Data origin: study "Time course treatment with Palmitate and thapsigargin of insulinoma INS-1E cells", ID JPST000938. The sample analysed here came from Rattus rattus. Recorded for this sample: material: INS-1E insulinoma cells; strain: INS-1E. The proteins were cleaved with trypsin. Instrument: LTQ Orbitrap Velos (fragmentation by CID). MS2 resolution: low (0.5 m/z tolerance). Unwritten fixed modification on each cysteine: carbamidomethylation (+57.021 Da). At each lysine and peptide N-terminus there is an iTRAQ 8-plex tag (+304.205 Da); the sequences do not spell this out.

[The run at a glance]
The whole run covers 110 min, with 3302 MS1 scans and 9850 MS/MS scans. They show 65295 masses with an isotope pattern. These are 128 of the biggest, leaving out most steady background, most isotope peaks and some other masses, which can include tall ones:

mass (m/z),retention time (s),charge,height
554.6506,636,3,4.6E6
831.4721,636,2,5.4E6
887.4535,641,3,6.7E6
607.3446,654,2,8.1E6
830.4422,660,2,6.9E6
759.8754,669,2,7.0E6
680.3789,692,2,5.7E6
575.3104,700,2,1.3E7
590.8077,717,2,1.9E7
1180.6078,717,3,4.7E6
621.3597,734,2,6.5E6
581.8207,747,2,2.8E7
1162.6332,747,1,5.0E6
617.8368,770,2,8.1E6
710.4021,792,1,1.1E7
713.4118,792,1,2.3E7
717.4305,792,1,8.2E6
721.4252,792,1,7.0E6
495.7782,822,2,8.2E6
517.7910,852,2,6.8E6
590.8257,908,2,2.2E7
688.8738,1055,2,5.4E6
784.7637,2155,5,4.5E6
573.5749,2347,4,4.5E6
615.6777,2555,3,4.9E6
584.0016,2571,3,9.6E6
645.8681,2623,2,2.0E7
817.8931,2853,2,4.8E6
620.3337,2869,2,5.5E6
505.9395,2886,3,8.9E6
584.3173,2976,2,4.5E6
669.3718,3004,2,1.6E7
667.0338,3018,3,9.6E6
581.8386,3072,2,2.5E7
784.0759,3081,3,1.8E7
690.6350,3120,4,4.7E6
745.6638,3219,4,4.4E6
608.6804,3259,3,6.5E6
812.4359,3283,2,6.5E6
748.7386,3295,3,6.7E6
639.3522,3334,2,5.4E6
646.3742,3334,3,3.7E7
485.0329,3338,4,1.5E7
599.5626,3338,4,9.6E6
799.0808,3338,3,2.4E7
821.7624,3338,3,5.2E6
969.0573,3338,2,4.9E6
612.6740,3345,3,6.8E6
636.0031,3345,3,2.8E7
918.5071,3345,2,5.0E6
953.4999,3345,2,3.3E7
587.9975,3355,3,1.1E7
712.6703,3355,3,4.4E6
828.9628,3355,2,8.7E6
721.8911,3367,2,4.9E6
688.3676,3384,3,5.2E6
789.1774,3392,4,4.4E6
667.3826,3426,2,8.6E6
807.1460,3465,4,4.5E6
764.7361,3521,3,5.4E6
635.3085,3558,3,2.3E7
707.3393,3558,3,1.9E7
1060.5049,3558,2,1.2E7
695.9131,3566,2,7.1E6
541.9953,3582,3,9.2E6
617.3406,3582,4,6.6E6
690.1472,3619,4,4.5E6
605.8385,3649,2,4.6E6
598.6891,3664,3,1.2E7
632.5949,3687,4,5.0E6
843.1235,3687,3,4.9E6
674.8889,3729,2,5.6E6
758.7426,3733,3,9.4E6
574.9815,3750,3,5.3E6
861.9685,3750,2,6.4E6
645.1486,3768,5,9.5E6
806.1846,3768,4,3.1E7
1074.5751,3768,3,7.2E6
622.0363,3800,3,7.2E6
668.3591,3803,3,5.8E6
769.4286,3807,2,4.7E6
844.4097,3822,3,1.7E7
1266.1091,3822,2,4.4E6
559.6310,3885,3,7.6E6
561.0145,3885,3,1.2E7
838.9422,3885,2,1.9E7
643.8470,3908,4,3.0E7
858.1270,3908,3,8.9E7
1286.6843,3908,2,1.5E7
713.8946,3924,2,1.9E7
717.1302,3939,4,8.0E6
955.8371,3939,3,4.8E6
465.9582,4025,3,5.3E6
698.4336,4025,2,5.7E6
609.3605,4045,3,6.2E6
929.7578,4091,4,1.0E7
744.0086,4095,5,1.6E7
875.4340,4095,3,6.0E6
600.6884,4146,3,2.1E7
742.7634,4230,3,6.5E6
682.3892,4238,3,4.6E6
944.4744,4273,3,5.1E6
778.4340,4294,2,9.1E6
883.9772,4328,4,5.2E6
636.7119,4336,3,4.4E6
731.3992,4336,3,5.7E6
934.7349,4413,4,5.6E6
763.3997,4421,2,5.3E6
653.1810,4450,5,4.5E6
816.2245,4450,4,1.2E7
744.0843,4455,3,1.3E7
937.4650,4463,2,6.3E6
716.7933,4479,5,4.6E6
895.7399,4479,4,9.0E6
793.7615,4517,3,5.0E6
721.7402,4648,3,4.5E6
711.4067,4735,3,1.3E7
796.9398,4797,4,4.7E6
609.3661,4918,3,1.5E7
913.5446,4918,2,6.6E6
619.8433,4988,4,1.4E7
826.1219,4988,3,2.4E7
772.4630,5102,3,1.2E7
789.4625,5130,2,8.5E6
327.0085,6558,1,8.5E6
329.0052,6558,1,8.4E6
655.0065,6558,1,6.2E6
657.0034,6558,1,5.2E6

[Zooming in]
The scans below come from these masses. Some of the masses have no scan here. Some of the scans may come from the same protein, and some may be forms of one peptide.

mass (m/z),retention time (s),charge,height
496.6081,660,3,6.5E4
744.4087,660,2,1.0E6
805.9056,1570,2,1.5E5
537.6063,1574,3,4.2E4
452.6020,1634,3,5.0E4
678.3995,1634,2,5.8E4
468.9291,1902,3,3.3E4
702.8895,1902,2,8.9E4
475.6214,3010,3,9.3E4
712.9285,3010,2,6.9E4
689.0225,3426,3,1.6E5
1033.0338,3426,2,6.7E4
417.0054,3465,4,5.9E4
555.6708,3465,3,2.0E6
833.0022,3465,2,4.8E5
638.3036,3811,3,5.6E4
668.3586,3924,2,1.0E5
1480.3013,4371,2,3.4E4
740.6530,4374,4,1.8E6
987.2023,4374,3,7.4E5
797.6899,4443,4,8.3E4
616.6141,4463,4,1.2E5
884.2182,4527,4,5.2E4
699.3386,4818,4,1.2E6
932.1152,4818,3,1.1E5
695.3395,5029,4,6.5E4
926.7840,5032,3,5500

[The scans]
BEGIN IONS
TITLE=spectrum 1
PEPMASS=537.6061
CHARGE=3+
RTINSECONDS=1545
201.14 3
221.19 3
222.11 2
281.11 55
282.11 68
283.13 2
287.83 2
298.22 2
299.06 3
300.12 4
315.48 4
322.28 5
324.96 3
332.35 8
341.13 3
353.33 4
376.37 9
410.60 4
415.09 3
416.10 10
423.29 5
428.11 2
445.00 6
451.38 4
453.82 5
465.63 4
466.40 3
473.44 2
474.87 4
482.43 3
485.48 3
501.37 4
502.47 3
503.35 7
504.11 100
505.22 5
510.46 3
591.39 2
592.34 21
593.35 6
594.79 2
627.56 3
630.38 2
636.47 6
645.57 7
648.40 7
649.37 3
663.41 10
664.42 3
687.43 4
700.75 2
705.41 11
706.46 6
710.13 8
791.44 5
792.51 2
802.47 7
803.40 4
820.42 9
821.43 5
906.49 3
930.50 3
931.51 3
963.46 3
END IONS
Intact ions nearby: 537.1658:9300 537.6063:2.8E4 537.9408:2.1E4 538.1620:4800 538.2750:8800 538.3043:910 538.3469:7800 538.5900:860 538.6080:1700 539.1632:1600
Sequences that fit:
1) ASEAQDGPQTFR	0.99
Fragment assignments: {"y2": 322.28, "y3": 423.29, "y5": 648.40, "y6": 705.41, "y6²⁺": 353.33, "y7": 820.42, "y8²⁺": 474.87, "b1": 376.37, "b3": 592.34, "b4": 663.41, "b5": 791.44, "b6": 906.49, "b7": 963.46, "y5-H2O": 630.38, "b11-H2O²⁺": 710.13, "b3 iso1": 593.35, "y5 iso1": 649.37, "b4 iso1": 664.42, "y6 iso1": 706.46, "b5 iso1": 792.51, "y7 iso1": 821.43}

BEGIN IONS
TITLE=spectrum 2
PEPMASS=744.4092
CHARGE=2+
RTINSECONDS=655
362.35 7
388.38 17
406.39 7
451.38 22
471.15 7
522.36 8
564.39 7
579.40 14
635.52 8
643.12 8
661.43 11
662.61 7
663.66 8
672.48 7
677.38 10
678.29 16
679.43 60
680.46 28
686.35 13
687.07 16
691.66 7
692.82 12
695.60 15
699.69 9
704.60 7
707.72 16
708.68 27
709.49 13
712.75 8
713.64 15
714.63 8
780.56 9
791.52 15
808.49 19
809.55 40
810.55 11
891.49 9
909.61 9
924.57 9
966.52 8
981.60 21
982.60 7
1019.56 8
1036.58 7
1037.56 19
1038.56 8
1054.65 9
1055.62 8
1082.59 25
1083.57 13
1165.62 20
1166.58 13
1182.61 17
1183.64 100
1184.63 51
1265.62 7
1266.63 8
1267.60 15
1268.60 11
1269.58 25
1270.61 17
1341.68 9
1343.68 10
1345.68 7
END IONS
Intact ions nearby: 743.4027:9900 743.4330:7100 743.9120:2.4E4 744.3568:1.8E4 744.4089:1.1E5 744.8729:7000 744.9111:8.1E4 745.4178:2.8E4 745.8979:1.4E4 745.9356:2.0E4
Sequences that fit:
1) TTGDETGAK	0.99
Fragment assignments: {"y1": 451.38, "y2": 522.36, "y3": 579.40, "y4": 680.46, "y5": 809.55, "y6": 924.57, "y7": 981.60, "y8": 1082.59, "b1": 406.39, "b3": 564.39, "b4": 679.43, "b5": 808.49, "b6": 909.61, "b7": 966.52, "b8": 1037.56, "y5-H2O": 791.52, "b4-H2O": 661.43, "b6-H2O": 891.49, "b8-H2O": 1019.56, "y5 iso1": 810.55, "y7 iso1": 982.60, "b8 iso1": 1038.56, "y8 iso1": 1083.57}

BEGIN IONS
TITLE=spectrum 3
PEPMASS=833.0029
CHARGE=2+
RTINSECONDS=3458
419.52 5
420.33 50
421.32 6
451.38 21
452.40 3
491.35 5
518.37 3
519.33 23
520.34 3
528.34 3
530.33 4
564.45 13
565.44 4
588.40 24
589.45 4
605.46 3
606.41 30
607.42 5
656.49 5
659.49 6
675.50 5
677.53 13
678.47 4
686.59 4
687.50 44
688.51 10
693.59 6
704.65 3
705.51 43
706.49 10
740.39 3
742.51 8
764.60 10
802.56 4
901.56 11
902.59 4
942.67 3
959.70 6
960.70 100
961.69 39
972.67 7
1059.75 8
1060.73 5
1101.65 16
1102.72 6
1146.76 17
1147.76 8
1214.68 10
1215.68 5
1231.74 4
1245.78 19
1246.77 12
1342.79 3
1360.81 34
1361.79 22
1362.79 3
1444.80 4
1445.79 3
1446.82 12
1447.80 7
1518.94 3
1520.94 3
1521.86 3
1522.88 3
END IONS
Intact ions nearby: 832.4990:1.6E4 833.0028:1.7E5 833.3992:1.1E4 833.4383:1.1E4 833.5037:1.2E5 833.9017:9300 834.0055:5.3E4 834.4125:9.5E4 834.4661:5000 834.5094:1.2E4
Sequences that fit:
1) DVSVPVAEIK	0.99
Fragment assignments: {"y1": 451.38, "y2": 564.45, "y3": 693.59, "y4": 764.60, "y6": 960.70, "y7": 1059.75, "y8": 1146.76, "y9": 1245.78, "b1": 420.33, "b2": 519.33, "b3": 606.41, "b4": 705.51, "b5": 802.56, "b6": 901.56, "b7": 972.67, "b8": 1101.65, "b9": 1214.68, "y3-H2O": 675.50, "y6-H2O": 942.67, "b3-H2O": 588.40, "b4-H2O": 687.50, "a2": 491.35, "a4": 677.53, "b1 iso1": 421.32, "y1 iso1": 452.40, "b2 iso1": 520.34, "y2 iso1": 565.44, "b3-H2O iso1": 589.45, "b3 iso1": 607.42, "b4-H2O iso1": 688.51, "b4 iso1": 706.49, "b6 iso1": 902.59, "y6 iso1": 961.69, "y7 iso1": 1060.73, "b8 iso1": 1102.72, "y8 iso1": 1147.76, "b9 iso1": 1215.68, "y9 iso1": 1246.77}

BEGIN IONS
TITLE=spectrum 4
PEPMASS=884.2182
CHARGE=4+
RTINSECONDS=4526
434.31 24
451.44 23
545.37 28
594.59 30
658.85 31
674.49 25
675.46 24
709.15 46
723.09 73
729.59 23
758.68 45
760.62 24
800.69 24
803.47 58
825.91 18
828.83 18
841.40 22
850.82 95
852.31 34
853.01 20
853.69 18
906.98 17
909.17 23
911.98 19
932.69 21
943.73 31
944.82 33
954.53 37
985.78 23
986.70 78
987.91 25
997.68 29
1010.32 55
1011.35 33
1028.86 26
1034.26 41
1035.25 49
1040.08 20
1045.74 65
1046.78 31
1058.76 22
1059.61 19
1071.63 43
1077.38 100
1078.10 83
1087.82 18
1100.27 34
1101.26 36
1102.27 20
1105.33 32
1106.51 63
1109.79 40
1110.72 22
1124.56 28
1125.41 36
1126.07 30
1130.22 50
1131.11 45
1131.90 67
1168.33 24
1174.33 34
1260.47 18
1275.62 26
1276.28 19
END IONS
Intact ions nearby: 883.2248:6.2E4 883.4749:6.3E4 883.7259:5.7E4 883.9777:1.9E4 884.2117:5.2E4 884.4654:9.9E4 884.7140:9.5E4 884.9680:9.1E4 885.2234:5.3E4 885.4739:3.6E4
Sequences that fit:
1) EQLREVQEQATTLGTERNTLEEELASVR	0.90
Fragment assignments: {"y5": 545.37, "y6": 674.49, "y7": 803.47, "y11": 1260.47, "y15²⁺": 852.31, "y16²⁺": 909.17, "y18²⁺": 1010.32, "y20²⁺": 1109.79, "y21²⁺": 1174.33, "y22³⁺": 825.91, "b1": 434.31, "b7²⁺": 594.59, "b8²⁺": 658.85, "b9²⁺": 723.09, "b14²⁺": 944.82, "b25³⁺": 1058.76, "b26³⁺": 1087.82, "y8 or a5": 932.69, "y19²⁺ or y9": 1045.74}

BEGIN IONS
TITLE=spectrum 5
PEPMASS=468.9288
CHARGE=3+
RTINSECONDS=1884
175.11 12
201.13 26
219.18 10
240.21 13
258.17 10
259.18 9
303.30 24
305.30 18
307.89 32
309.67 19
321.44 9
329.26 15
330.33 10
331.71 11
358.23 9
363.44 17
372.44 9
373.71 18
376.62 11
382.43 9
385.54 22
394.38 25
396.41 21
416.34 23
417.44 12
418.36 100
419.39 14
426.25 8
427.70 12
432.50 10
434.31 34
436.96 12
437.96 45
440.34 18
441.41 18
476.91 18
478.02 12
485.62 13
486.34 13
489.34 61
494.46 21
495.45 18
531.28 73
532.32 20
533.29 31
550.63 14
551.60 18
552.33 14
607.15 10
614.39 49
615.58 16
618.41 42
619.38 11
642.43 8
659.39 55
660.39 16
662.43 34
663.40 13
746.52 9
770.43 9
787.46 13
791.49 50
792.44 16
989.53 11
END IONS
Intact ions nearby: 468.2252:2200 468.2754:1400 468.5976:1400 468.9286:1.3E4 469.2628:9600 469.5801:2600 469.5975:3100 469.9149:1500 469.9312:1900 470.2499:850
Sequences that fit:
1) LAEQQDLQR	0.99
Fragment assignments: {"y1": 175.11, "y2": 303.30, "y3": 416.34, "y4": 531.28, "y5": 659.39, "y6": 787.46, "y6²⁺": 394.38, "y8²⁺": 494.46, "b1": 418.36, "b2": 489.34, "b3": 618.41, "b4": 746.52, "b4²⁺": 373.71, "b5²⁺": 437.96, "b6": 989.53, "y6-NH3": 770.43, "b1 iso1": 419.39, "y4 iso1": 532.32, "b3 iso1": 619.38, "y5 iso1": 660.39}

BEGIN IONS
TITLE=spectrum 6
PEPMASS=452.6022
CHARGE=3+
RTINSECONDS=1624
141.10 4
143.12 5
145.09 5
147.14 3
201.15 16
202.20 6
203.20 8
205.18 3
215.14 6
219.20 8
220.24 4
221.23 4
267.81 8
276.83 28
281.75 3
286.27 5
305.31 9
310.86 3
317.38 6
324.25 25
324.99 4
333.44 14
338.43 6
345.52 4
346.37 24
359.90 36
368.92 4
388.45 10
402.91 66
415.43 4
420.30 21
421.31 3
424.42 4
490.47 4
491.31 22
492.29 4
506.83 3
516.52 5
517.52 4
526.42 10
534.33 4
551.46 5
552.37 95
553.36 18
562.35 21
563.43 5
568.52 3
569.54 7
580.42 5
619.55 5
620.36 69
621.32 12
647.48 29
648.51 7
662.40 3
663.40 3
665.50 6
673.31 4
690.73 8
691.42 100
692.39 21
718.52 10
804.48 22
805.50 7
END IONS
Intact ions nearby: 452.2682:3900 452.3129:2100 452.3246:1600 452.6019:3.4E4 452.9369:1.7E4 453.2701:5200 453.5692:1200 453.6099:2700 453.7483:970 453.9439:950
Sequences that fit:
1) DAEALTK	0.95
Fragment assignments: {"y2": 552.37, "y2²⁺": 276.83, "y3": 665.50, "y3²⁺": 333.44, "y4²⁺": 368.92, "b1": 420.30, "b2": 491.31, "b3": 620.36, "b4": 691.42, "b4²⁺": 346.37, "b5": 804.48, "b5²⁺": 402.91, "y3-H2O": 647.48, "y4-H2O": 718.52, "y4-H2O²⁺": 359.90, "b1 iso1": 421.31, "b2 iso1": 492.29, "y2 iso1": 553.36, "b3 iso1": 621.32, "b4 iso1": 692.39, "b5 iso1": 805.50}

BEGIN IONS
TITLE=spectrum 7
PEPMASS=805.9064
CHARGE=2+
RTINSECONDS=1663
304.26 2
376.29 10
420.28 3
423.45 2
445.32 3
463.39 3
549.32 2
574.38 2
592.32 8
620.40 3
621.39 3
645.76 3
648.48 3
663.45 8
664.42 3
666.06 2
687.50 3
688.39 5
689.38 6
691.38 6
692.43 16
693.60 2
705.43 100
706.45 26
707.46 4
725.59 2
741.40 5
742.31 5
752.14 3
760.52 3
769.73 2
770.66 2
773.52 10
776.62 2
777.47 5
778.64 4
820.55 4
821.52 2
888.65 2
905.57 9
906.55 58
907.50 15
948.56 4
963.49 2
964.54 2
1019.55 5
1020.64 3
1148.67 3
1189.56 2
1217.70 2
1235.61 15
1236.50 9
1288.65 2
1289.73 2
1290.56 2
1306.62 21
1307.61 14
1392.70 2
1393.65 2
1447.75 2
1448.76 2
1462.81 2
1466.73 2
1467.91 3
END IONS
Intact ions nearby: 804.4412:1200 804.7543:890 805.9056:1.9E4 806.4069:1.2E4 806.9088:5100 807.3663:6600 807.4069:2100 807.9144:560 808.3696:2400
Same neutral mass as scan 1, at another charge, but 2 min later. The peaks in common include scan 1's b1, b3, b4, b6, b7, y5, y6 and y7.
Sequences that fit:
1) ASEAQDGPQTFR	0.99
Fragment assignments: {"y5": 648.48, "y6": 705.43, "y7": 820.55, "y8": 948.56, "y9": 1019.55, "y10": 1148.67, "y11": 1235.61, "b1": 376.29, "b2": 463.39, "b3": 592.32, "b4": 663.45, "b6": 906.55, "b7": 963.49, "b10": 1289.73, "y2-H2O": 304.26, "y6-H2O": 687.50, "y6-NH3": 688.39, "y11-H2O": 1217.70, "b2-H2O": 445.32, "b3-H2O": 574.38, "b5-H2O": 773.52, "b4 iso1": 664.42, "y6 iso1": 706.45, "y7 iso1": 821.52, "b6 iso1": 907.50, "b7 iso1": 964.54, "y9 iso1": 1020.64, "y11 iso1": 1236.50, "b10 iso1": 1290.56}

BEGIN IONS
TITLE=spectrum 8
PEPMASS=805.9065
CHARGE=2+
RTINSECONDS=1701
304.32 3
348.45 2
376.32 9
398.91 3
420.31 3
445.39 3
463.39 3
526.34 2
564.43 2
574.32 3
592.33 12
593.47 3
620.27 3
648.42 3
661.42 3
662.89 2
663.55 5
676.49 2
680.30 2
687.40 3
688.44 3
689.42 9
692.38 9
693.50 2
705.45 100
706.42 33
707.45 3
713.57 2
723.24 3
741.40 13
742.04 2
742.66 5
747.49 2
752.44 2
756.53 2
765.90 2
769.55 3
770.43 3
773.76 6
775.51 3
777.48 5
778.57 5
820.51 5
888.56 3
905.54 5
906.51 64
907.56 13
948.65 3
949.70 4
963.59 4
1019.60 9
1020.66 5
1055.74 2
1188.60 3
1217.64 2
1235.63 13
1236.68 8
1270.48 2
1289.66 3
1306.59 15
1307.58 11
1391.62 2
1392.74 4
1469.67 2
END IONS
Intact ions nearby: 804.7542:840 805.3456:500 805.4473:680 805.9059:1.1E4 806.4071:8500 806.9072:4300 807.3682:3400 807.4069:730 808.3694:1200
Same precursor as scan 7. Shared peaks include scan 7's b7, b10, y5, y6, y7, y8, y9 and y11.
Sequences that fit:
1) ASEAQDGPQTFR	0.99
Fragment assignments: {"y5": 648.42, "y6": 705.45, "y7": 820.51, "y8": 948.65, "y9": 1019.60, "y11": 1235.63, "b1": 376.32, "b2": 463.39, "b3": 592.33, "b4": 663.55, "b6": 906.51, "b7": 963.59, "b9": 1188.60, "b10": 1289.66, "y2-H2O": 304.32, "y6-H2O": 687.40, "y11-H2O": 1217.64, "b2-H2O": 445.39, "b3-H2O": 574.32, "b6-H2O": 888.56, "a3": 564.43, "b3 iso1": 593.47, "y6 iso1": 706.42, "b6 iso1": 907.56, "y9 iso1": 1020.66, "y11 iso1": 1236.68}

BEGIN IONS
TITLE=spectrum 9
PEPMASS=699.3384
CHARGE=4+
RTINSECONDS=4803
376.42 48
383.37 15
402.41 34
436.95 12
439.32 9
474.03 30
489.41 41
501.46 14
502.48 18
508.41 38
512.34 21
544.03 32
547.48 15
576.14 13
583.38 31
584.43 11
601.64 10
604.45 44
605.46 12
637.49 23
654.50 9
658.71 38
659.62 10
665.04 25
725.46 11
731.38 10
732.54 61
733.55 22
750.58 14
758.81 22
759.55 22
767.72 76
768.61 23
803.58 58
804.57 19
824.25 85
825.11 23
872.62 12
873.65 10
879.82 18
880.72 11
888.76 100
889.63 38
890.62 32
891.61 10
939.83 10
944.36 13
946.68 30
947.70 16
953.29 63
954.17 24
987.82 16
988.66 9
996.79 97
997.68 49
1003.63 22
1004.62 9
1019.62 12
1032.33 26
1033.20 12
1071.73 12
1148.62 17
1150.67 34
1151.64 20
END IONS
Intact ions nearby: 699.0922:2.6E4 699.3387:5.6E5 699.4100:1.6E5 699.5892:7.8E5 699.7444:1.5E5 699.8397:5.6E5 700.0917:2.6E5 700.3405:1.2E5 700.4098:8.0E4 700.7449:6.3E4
Sequences that fit:
1) ALDQASEEIW[Dioxidation]NDFREAAEAHR	0.90
Fragment assignments: {"y3": 383.37, "y4": 512.34, "y5": 583.38, "y6": 654.50, "y10²⁺": 601.64, "y11²⁺": 658.71, "y12²⁺": 767.72, "y13²⁺": 824.25, "y14²⁺": 888.76, "y15²⁺": 953.29, "y16²⁺": 996.79, "y16³⁺": 665.04, "y17²⁺": 1032.33, "b1": 376.42, "b2": 489.41, "b3": 604.45, "b4": 732.54, "b5": 803.58, "b7": 1019.62, "b8": 1148.62, "b6-H2O": 872.62, "y18³⁺ or b10-H2O²⁺": 731.38, "y5 iso1": 584.43, "b3 iso1": 605.46, "b4 iso1": 733.55, "b5 iso1": 804.57}

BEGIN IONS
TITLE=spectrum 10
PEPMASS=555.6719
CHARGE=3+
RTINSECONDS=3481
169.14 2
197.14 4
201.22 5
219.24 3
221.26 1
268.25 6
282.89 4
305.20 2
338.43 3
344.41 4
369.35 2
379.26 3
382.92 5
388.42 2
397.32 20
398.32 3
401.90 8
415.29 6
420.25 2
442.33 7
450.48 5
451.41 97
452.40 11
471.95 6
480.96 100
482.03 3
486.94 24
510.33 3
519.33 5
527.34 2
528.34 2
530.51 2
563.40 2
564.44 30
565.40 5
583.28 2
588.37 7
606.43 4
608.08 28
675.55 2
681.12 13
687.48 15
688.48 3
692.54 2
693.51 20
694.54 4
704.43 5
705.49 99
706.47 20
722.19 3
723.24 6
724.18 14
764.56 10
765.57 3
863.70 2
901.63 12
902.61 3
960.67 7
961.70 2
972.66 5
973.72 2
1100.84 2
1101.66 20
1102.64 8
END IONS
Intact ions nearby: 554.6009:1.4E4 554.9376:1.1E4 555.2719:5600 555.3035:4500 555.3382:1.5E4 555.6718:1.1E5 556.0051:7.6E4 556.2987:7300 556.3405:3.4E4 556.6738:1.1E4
Same neutral mass as scan 3, at another charge and at about the same time. The peaks in common include scan 3's b6, b7, b8, y1, y2, y3, y4 and y6.
Sequences that fit:
1) DVSVPVAEIK	0.99
Fragment assignments: {"y1": 451.41, "y2": 564.44, "y2²⁺": 282.89, "y3": 693.51, "y4": 764.56, "y4²⁺": 382.92, "y5": 863.70, "y6": 960.67, "y6²⁺": 480.96, "b1": 420.25, "b2": 519.33, "b3": 606.43, "b4": 705.49, "b5²⁺": 401.90, "b6": 901.63, "b7": 972.66, "b7²⁺": 486.94, "b8": 1101.66, "b9²⁺": 608.08, "y3-H2O": 675.55, "b3-H2O": 588.37, "b4-H2O": 687.48, "b6-H2O²⁺": 442.33, "y1 iso1": 452.40, "y2 iso1": 565.40, "b4-H2O iso1": 688.48, "y3 iso1": 694.54, "b4 iso1": 706.47, "y4 iso1": 765.57, "b6 iso1": 902.61, "y6 iso1": 961.70, "b7 iso1": 973.72, "b8 iso1": 1102.64}

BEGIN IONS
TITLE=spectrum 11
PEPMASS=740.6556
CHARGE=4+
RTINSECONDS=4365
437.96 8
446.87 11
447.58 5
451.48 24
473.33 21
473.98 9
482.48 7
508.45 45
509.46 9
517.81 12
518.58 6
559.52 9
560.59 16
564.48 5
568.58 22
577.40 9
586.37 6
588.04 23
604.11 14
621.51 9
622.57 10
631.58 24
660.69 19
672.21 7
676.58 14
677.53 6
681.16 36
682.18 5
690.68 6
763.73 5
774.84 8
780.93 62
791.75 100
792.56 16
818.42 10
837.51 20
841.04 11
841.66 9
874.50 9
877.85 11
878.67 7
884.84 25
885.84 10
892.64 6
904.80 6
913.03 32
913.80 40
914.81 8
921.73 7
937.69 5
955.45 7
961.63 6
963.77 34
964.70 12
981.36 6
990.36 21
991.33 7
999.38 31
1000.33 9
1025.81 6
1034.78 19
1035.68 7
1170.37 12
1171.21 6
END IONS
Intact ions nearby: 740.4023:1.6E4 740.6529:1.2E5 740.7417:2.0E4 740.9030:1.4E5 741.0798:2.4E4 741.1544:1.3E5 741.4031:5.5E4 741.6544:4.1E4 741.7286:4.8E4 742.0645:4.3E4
Sequences that fit:
1) GTGGVDTAATGSVFDISNLDRLGK	0.99
Fragment assignments: {"y1": 451.48, "y2": 508.45, "y3": 621.51, "y8²⁺": 604.11, "y12²⁺": 841.04, "y13²⁺": 884.84, "y14²⁺": 913.03, "y16²⁺": 999.38, "b4": 577.40, "b5": 676.58, "b16²⁺": 877.85, "b21²⁺": 1170.37, "y16-H2O²⁺": 990.36, "b4-H2O": 559.52, "b12-H2O²⁺": 631.58, "b13-H2O²⁺": 681.16, "y9²⁺ or y16-H2O³⁺": 660.69, "b6 or y11²⁺": 791.75, "b8 or y15²⁺": 963.77, "y2 iso1": 509.46, "b5 iso1": 677.53}

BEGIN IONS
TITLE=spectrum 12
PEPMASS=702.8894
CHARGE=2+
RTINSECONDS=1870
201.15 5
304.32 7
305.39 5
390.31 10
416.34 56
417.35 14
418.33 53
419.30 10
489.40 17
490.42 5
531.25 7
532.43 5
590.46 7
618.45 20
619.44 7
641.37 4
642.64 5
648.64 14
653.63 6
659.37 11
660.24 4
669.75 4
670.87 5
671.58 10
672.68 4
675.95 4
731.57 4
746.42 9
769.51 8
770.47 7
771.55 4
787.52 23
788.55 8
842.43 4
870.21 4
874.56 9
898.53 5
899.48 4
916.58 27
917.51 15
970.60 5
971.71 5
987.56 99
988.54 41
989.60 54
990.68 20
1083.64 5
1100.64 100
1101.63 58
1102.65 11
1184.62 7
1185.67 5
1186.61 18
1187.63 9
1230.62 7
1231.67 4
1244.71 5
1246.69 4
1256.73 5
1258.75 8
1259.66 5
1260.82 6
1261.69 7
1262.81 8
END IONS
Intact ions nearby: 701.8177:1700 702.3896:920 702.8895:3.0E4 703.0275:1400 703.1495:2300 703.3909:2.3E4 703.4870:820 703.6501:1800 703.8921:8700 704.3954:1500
Same neutral mass as scan 5, at another charge and at about the same time. Shared peaks include scan 5's b2, b3, b4, b6, y3, y4, y5 and y6.
Sequences that fit:
1) LAEQQDLQR	0.99
Fragment assignments: {"y3": 416.34, "y4": 531.25, "y5": 659.37, "y6": 787.52, "y7": 916.58, "y8": 987.56, "b1": 418.33, "b2": 489.40, "b3": 618.45, "b4": 746.42, "b5": 874.56, "b6": 989.60, "b8": 1230.62, "y5-H2O": 641.37, "y6-H2O": 769.51, "y7-H2O": 898.53, "y8-NH3": 970.60, "a1": 390.31, "a3": 590.46, "y3 iso1": 417.35, "b1 iso1": 419.30, "b2 iso1": 490.42, "b3 iso1": 619.44, "y5 iso1": 660.24, "y6 iso1": 788.55, "y7 iso1": 917.51, "y8 iso1": 988.54, "b6 iso1": 990.68, "b8 iso1": 1231.67}

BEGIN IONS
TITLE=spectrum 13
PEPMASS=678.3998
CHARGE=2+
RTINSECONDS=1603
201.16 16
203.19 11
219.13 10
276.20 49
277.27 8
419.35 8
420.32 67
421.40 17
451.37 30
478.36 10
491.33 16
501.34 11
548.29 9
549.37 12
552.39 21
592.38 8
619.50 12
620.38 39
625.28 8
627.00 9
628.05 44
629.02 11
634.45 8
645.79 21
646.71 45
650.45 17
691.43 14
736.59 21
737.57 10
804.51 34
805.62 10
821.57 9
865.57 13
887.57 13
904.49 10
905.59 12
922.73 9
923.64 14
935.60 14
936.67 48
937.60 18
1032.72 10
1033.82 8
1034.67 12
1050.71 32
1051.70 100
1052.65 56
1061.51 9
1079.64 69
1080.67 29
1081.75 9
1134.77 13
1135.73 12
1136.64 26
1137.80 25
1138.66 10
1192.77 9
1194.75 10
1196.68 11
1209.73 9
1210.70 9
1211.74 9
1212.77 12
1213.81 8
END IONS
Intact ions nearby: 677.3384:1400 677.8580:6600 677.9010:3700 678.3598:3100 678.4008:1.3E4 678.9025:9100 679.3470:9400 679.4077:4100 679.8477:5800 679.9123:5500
The same neutral mass as scan 6, at another charge and at about the same time. Shared peaks include scan 6's b1, b2, b3, b4, b5 and y2.
Sequences that fit:
1) DAEALTK	0.98
Fragment assignments: {"y1": 451.37, "y2": 552.39, "y4": 736.59, "y5": 865.57, "y6": 936.67, "b1": 420.32, "b2": 491.33, "b3": 620.38, "b4": 691.43, "b5": 804.51, "b6": 905.59, "b6-H2O": 887.57, "a3": 592.38, "b1 iso1": 421.40, "y4 iso1": 737.57, "b5 iso1": 805.62, "y6 iso1": 937.60}

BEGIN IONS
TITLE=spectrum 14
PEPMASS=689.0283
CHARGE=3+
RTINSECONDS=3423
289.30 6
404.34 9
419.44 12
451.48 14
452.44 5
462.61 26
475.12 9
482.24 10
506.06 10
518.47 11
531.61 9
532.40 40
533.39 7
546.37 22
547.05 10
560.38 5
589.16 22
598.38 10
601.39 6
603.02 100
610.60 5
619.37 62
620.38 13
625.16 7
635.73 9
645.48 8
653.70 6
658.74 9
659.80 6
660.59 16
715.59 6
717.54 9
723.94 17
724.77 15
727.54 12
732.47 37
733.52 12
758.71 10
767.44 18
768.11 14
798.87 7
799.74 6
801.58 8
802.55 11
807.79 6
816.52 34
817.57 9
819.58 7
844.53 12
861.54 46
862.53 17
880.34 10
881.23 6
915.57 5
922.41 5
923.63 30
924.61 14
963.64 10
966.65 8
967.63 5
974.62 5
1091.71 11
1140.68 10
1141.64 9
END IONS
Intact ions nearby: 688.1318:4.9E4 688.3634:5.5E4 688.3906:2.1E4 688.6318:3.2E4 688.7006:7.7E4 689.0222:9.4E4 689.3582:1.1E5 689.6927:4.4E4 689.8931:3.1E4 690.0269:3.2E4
Sequences that fit:
1) NIGAGVM[Oxidation]QIEISQDNR	0.99
Fragment assignments: {"y2": 289.30, "y3": 404.34, "y5": 619.37, "y6": 732.47, "y7": 861.54, "y8": 974.62, "b1": 419.44, "b4": 660.59, "b5": 717.54, "b6": 816.52, "b7": 963.64, "b8": 1091.71, "b8²⁺": 546.37, "b9²⁺": 603.02, "b11²⁺": 723.94, "y5-H2O": 601.39, "y7-NH3": 844.53, "y4 or b2": 532.40, "b12-H2O²⁺ or y14-H2O²⁺": 758.71, "y14²⁺ or b12²⁺": 767.44, "y5 iso1": 620.38, "y6 iso1": 733.52, "b6 iso1": 817.57, "y7 iso1": 862.53}

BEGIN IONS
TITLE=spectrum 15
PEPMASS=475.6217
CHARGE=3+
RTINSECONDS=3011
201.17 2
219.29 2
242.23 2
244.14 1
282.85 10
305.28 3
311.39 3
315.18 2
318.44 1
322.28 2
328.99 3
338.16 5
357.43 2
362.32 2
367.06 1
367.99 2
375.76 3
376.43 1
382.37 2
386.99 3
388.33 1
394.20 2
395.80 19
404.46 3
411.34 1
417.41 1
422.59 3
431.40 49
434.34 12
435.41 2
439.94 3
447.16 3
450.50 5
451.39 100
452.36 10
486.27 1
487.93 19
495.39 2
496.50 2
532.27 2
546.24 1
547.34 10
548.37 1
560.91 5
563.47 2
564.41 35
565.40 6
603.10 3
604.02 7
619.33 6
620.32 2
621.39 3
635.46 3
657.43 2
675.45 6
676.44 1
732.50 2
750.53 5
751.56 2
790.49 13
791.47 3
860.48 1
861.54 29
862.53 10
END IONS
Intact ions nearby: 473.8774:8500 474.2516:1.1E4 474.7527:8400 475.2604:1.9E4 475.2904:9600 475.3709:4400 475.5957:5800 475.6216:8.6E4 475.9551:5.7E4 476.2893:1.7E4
Sequences that fit:
1) ELQDALK	0.99
Fragment assignments: {"y1": 451.39, "y2": 564.41, "y2²⁺": 282.85, "y3": 635.46, "y4": 750.53, "y4²⁺": 375.76, "y5²⁺": 439.94, "b1": 434.34, "b2": 547.34, "b3": 675.45, "b4": 790.49, "b4²⁺": 395.80, "b5": 861.54, "b5²⁺": 431.40, "b3-H2O": 657.43, "b1 iso1": 435.41, "y1 iso1": 452.36, "b2 iso1": 548.37, "y2 iso1": 565.40, "b3 iso1": 676.44, "y4 iso1": 751.56, "b4 iso1": 791.47, "b5 iso1": 862.53}

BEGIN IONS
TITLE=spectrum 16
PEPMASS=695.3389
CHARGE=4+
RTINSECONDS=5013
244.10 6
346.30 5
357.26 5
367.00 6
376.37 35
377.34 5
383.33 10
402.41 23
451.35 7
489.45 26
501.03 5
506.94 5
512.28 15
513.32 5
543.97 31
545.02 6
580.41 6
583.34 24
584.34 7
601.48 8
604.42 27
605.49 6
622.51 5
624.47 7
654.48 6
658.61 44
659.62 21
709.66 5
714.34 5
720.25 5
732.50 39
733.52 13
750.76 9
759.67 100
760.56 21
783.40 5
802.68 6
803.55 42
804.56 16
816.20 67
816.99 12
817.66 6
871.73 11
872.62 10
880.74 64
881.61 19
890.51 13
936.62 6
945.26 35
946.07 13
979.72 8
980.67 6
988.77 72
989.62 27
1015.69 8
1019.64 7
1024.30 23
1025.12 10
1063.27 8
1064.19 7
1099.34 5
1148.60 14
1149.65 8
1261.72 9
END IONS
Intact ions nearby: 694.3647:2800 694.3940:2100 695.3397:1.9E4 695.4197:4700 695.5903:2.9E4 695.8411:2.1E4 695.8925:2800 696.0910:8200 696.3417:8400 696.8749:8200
Relative to scan 9, the neutral mass is about 16.00 Da lighter. Recurring here: scan 9's b7, b8, y3, y4, y5, y6, y10²⁺ and y11²⁺. Moved by the same mass, divided by the ion's charge: that scan's y12²⁺ to 759.67, y13²⁺ to 816.20, y14²⁺ to 880.74, y15²⁺ to 945.26, y16²⁺ to 988.77.
Sequences that fit:
1) ALDQASEEIW[Oxidation]NDFREAAEAHR	0.90
Fragment assignments: {"y3": 383.33, "y4": 512.28, "y5": 583.34, "y6": 654.48, "y7": 783.40, "y9²⁺": 543.97, "y10²⁺": 601.48, "y11²⁺": 658.61, "y12²⁺": 759.67, "y13²⁺": 816.20, "y14²⁺": 880.74, "y15²⁺": 945.26, "y16²⁺": 988.77, "y17²⁺": 1024.30, "b1": 376.37, "b2": 489.45, "b3": 604.42, "b5": 803.55, "b5²⁺": 402.41, "b6": 890.51, "b7": 1019.64, "b8": 1148.60, "b9": 1261.72, "b15²⁺": 1063.27, "b4 or b10²⁺": 732.50, "b1 iso1": 377.34, "y4 iso1": 513.32, "y5 iso1": 584.34, "b3 iso1": 605.49, "b5 iso1": 804.56, "b8 iso1": 1149.65}

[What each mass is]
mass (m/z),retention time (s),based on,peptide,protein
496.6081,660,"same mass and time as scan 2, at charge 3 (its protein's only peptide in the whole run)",TTGDETGAK,Rps3a (rests on one peptide)
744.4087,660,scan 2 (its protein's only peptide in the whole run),TTGDETGAK,Rps3a (rests on one peptide)
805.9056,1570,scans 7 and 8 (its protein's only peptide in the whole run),ASEAQDGPQTFR,Ccdc115 (rests on one peptide)
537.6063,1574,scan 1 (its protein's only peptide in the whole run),ASEAQDGPQTFR,Ccdc115 (rests on one peptide)
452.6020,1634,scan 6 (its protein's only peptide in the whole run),DAEALTK,Cpsf1 (rests on one peptide)
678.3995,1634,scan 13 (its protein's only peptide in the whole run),DAEALTK,Cpsf1 (rests on one peptide)
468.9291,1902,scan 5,LAEQQDLQR,Syne2
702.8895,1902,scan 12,LAEQQDLQR,Syne2
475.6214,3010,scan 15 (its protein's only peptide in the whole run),ELQDALK,Tbrg4 (rests on one peptide)
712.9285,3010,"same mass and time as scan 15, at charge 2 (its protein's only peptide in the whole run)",ELQDALK,Tbrg4 (rests on one peptide)
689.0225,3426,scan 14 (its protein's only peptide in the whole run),NIGAGVM[Oxidation]QIEISQDNR,Dmxl2 (rests on one peptide)
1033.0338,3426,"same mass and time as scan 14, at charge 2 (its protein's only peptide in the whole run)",NIGAGVM[Oxidation]QIEISQDNR,Dmxl2 (rests on one peptide)
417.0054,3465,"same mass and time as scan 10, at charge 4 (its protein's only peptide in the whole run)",DVSVPVAEIK,Pacs1 (rests on one peptide)
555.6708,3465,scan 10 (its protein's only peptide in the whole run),DVSVPVAEIK,Pacs1 (rests on one peptide)
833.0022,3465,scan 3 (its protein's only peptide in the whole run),DVSVPVAEIK,Pacs1 (rests on one peptide)
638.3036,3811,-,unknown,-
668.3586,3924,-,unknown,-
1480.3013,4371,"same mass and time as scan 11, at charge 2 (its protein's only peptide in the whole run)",GTGGVDTAATGSVFDISNLDRLGK,Ckmt1 (rests on one peptide)
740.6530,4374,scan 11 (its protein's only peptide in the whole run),GTGGVDTAATGSVFDISNLDRLGK,Ckmt1 (rests on one peptide)
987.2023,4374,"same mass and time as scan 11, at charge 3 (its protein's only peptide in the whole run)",GTGGVDTAATGSVFDISNLDRLGK,Ckmt1 (rests on one peptide)
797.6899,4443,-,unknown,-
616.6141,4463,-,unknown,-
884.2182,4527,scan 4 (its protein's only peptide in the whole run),EQLREVQEQATTLGTERNTLEEELASVR,Kifc1 (rests on one peptide)
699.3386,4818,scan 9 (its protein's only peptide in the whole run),ALDQASEEIW[Dioxidation]NDFREAAEAHR,Metap2 (rests on one peptide)
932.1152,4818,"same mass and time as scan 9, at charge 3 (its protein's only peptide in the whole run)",ALDQASEEIW[Dioxidation]NDFREAAEAHR,Metap2 (rests on one peptide)
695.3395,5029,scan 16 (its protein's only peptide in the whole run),ALDQASEEIW[Oxidation]NDFREAAEAHR,Metap2 (rests on one peptide)
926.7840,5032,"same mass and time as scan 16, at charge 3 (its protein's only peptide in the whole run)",ALDQASEEIW[Oxidation]NDFREAAEAHR,Metap2 (rests on one peptide)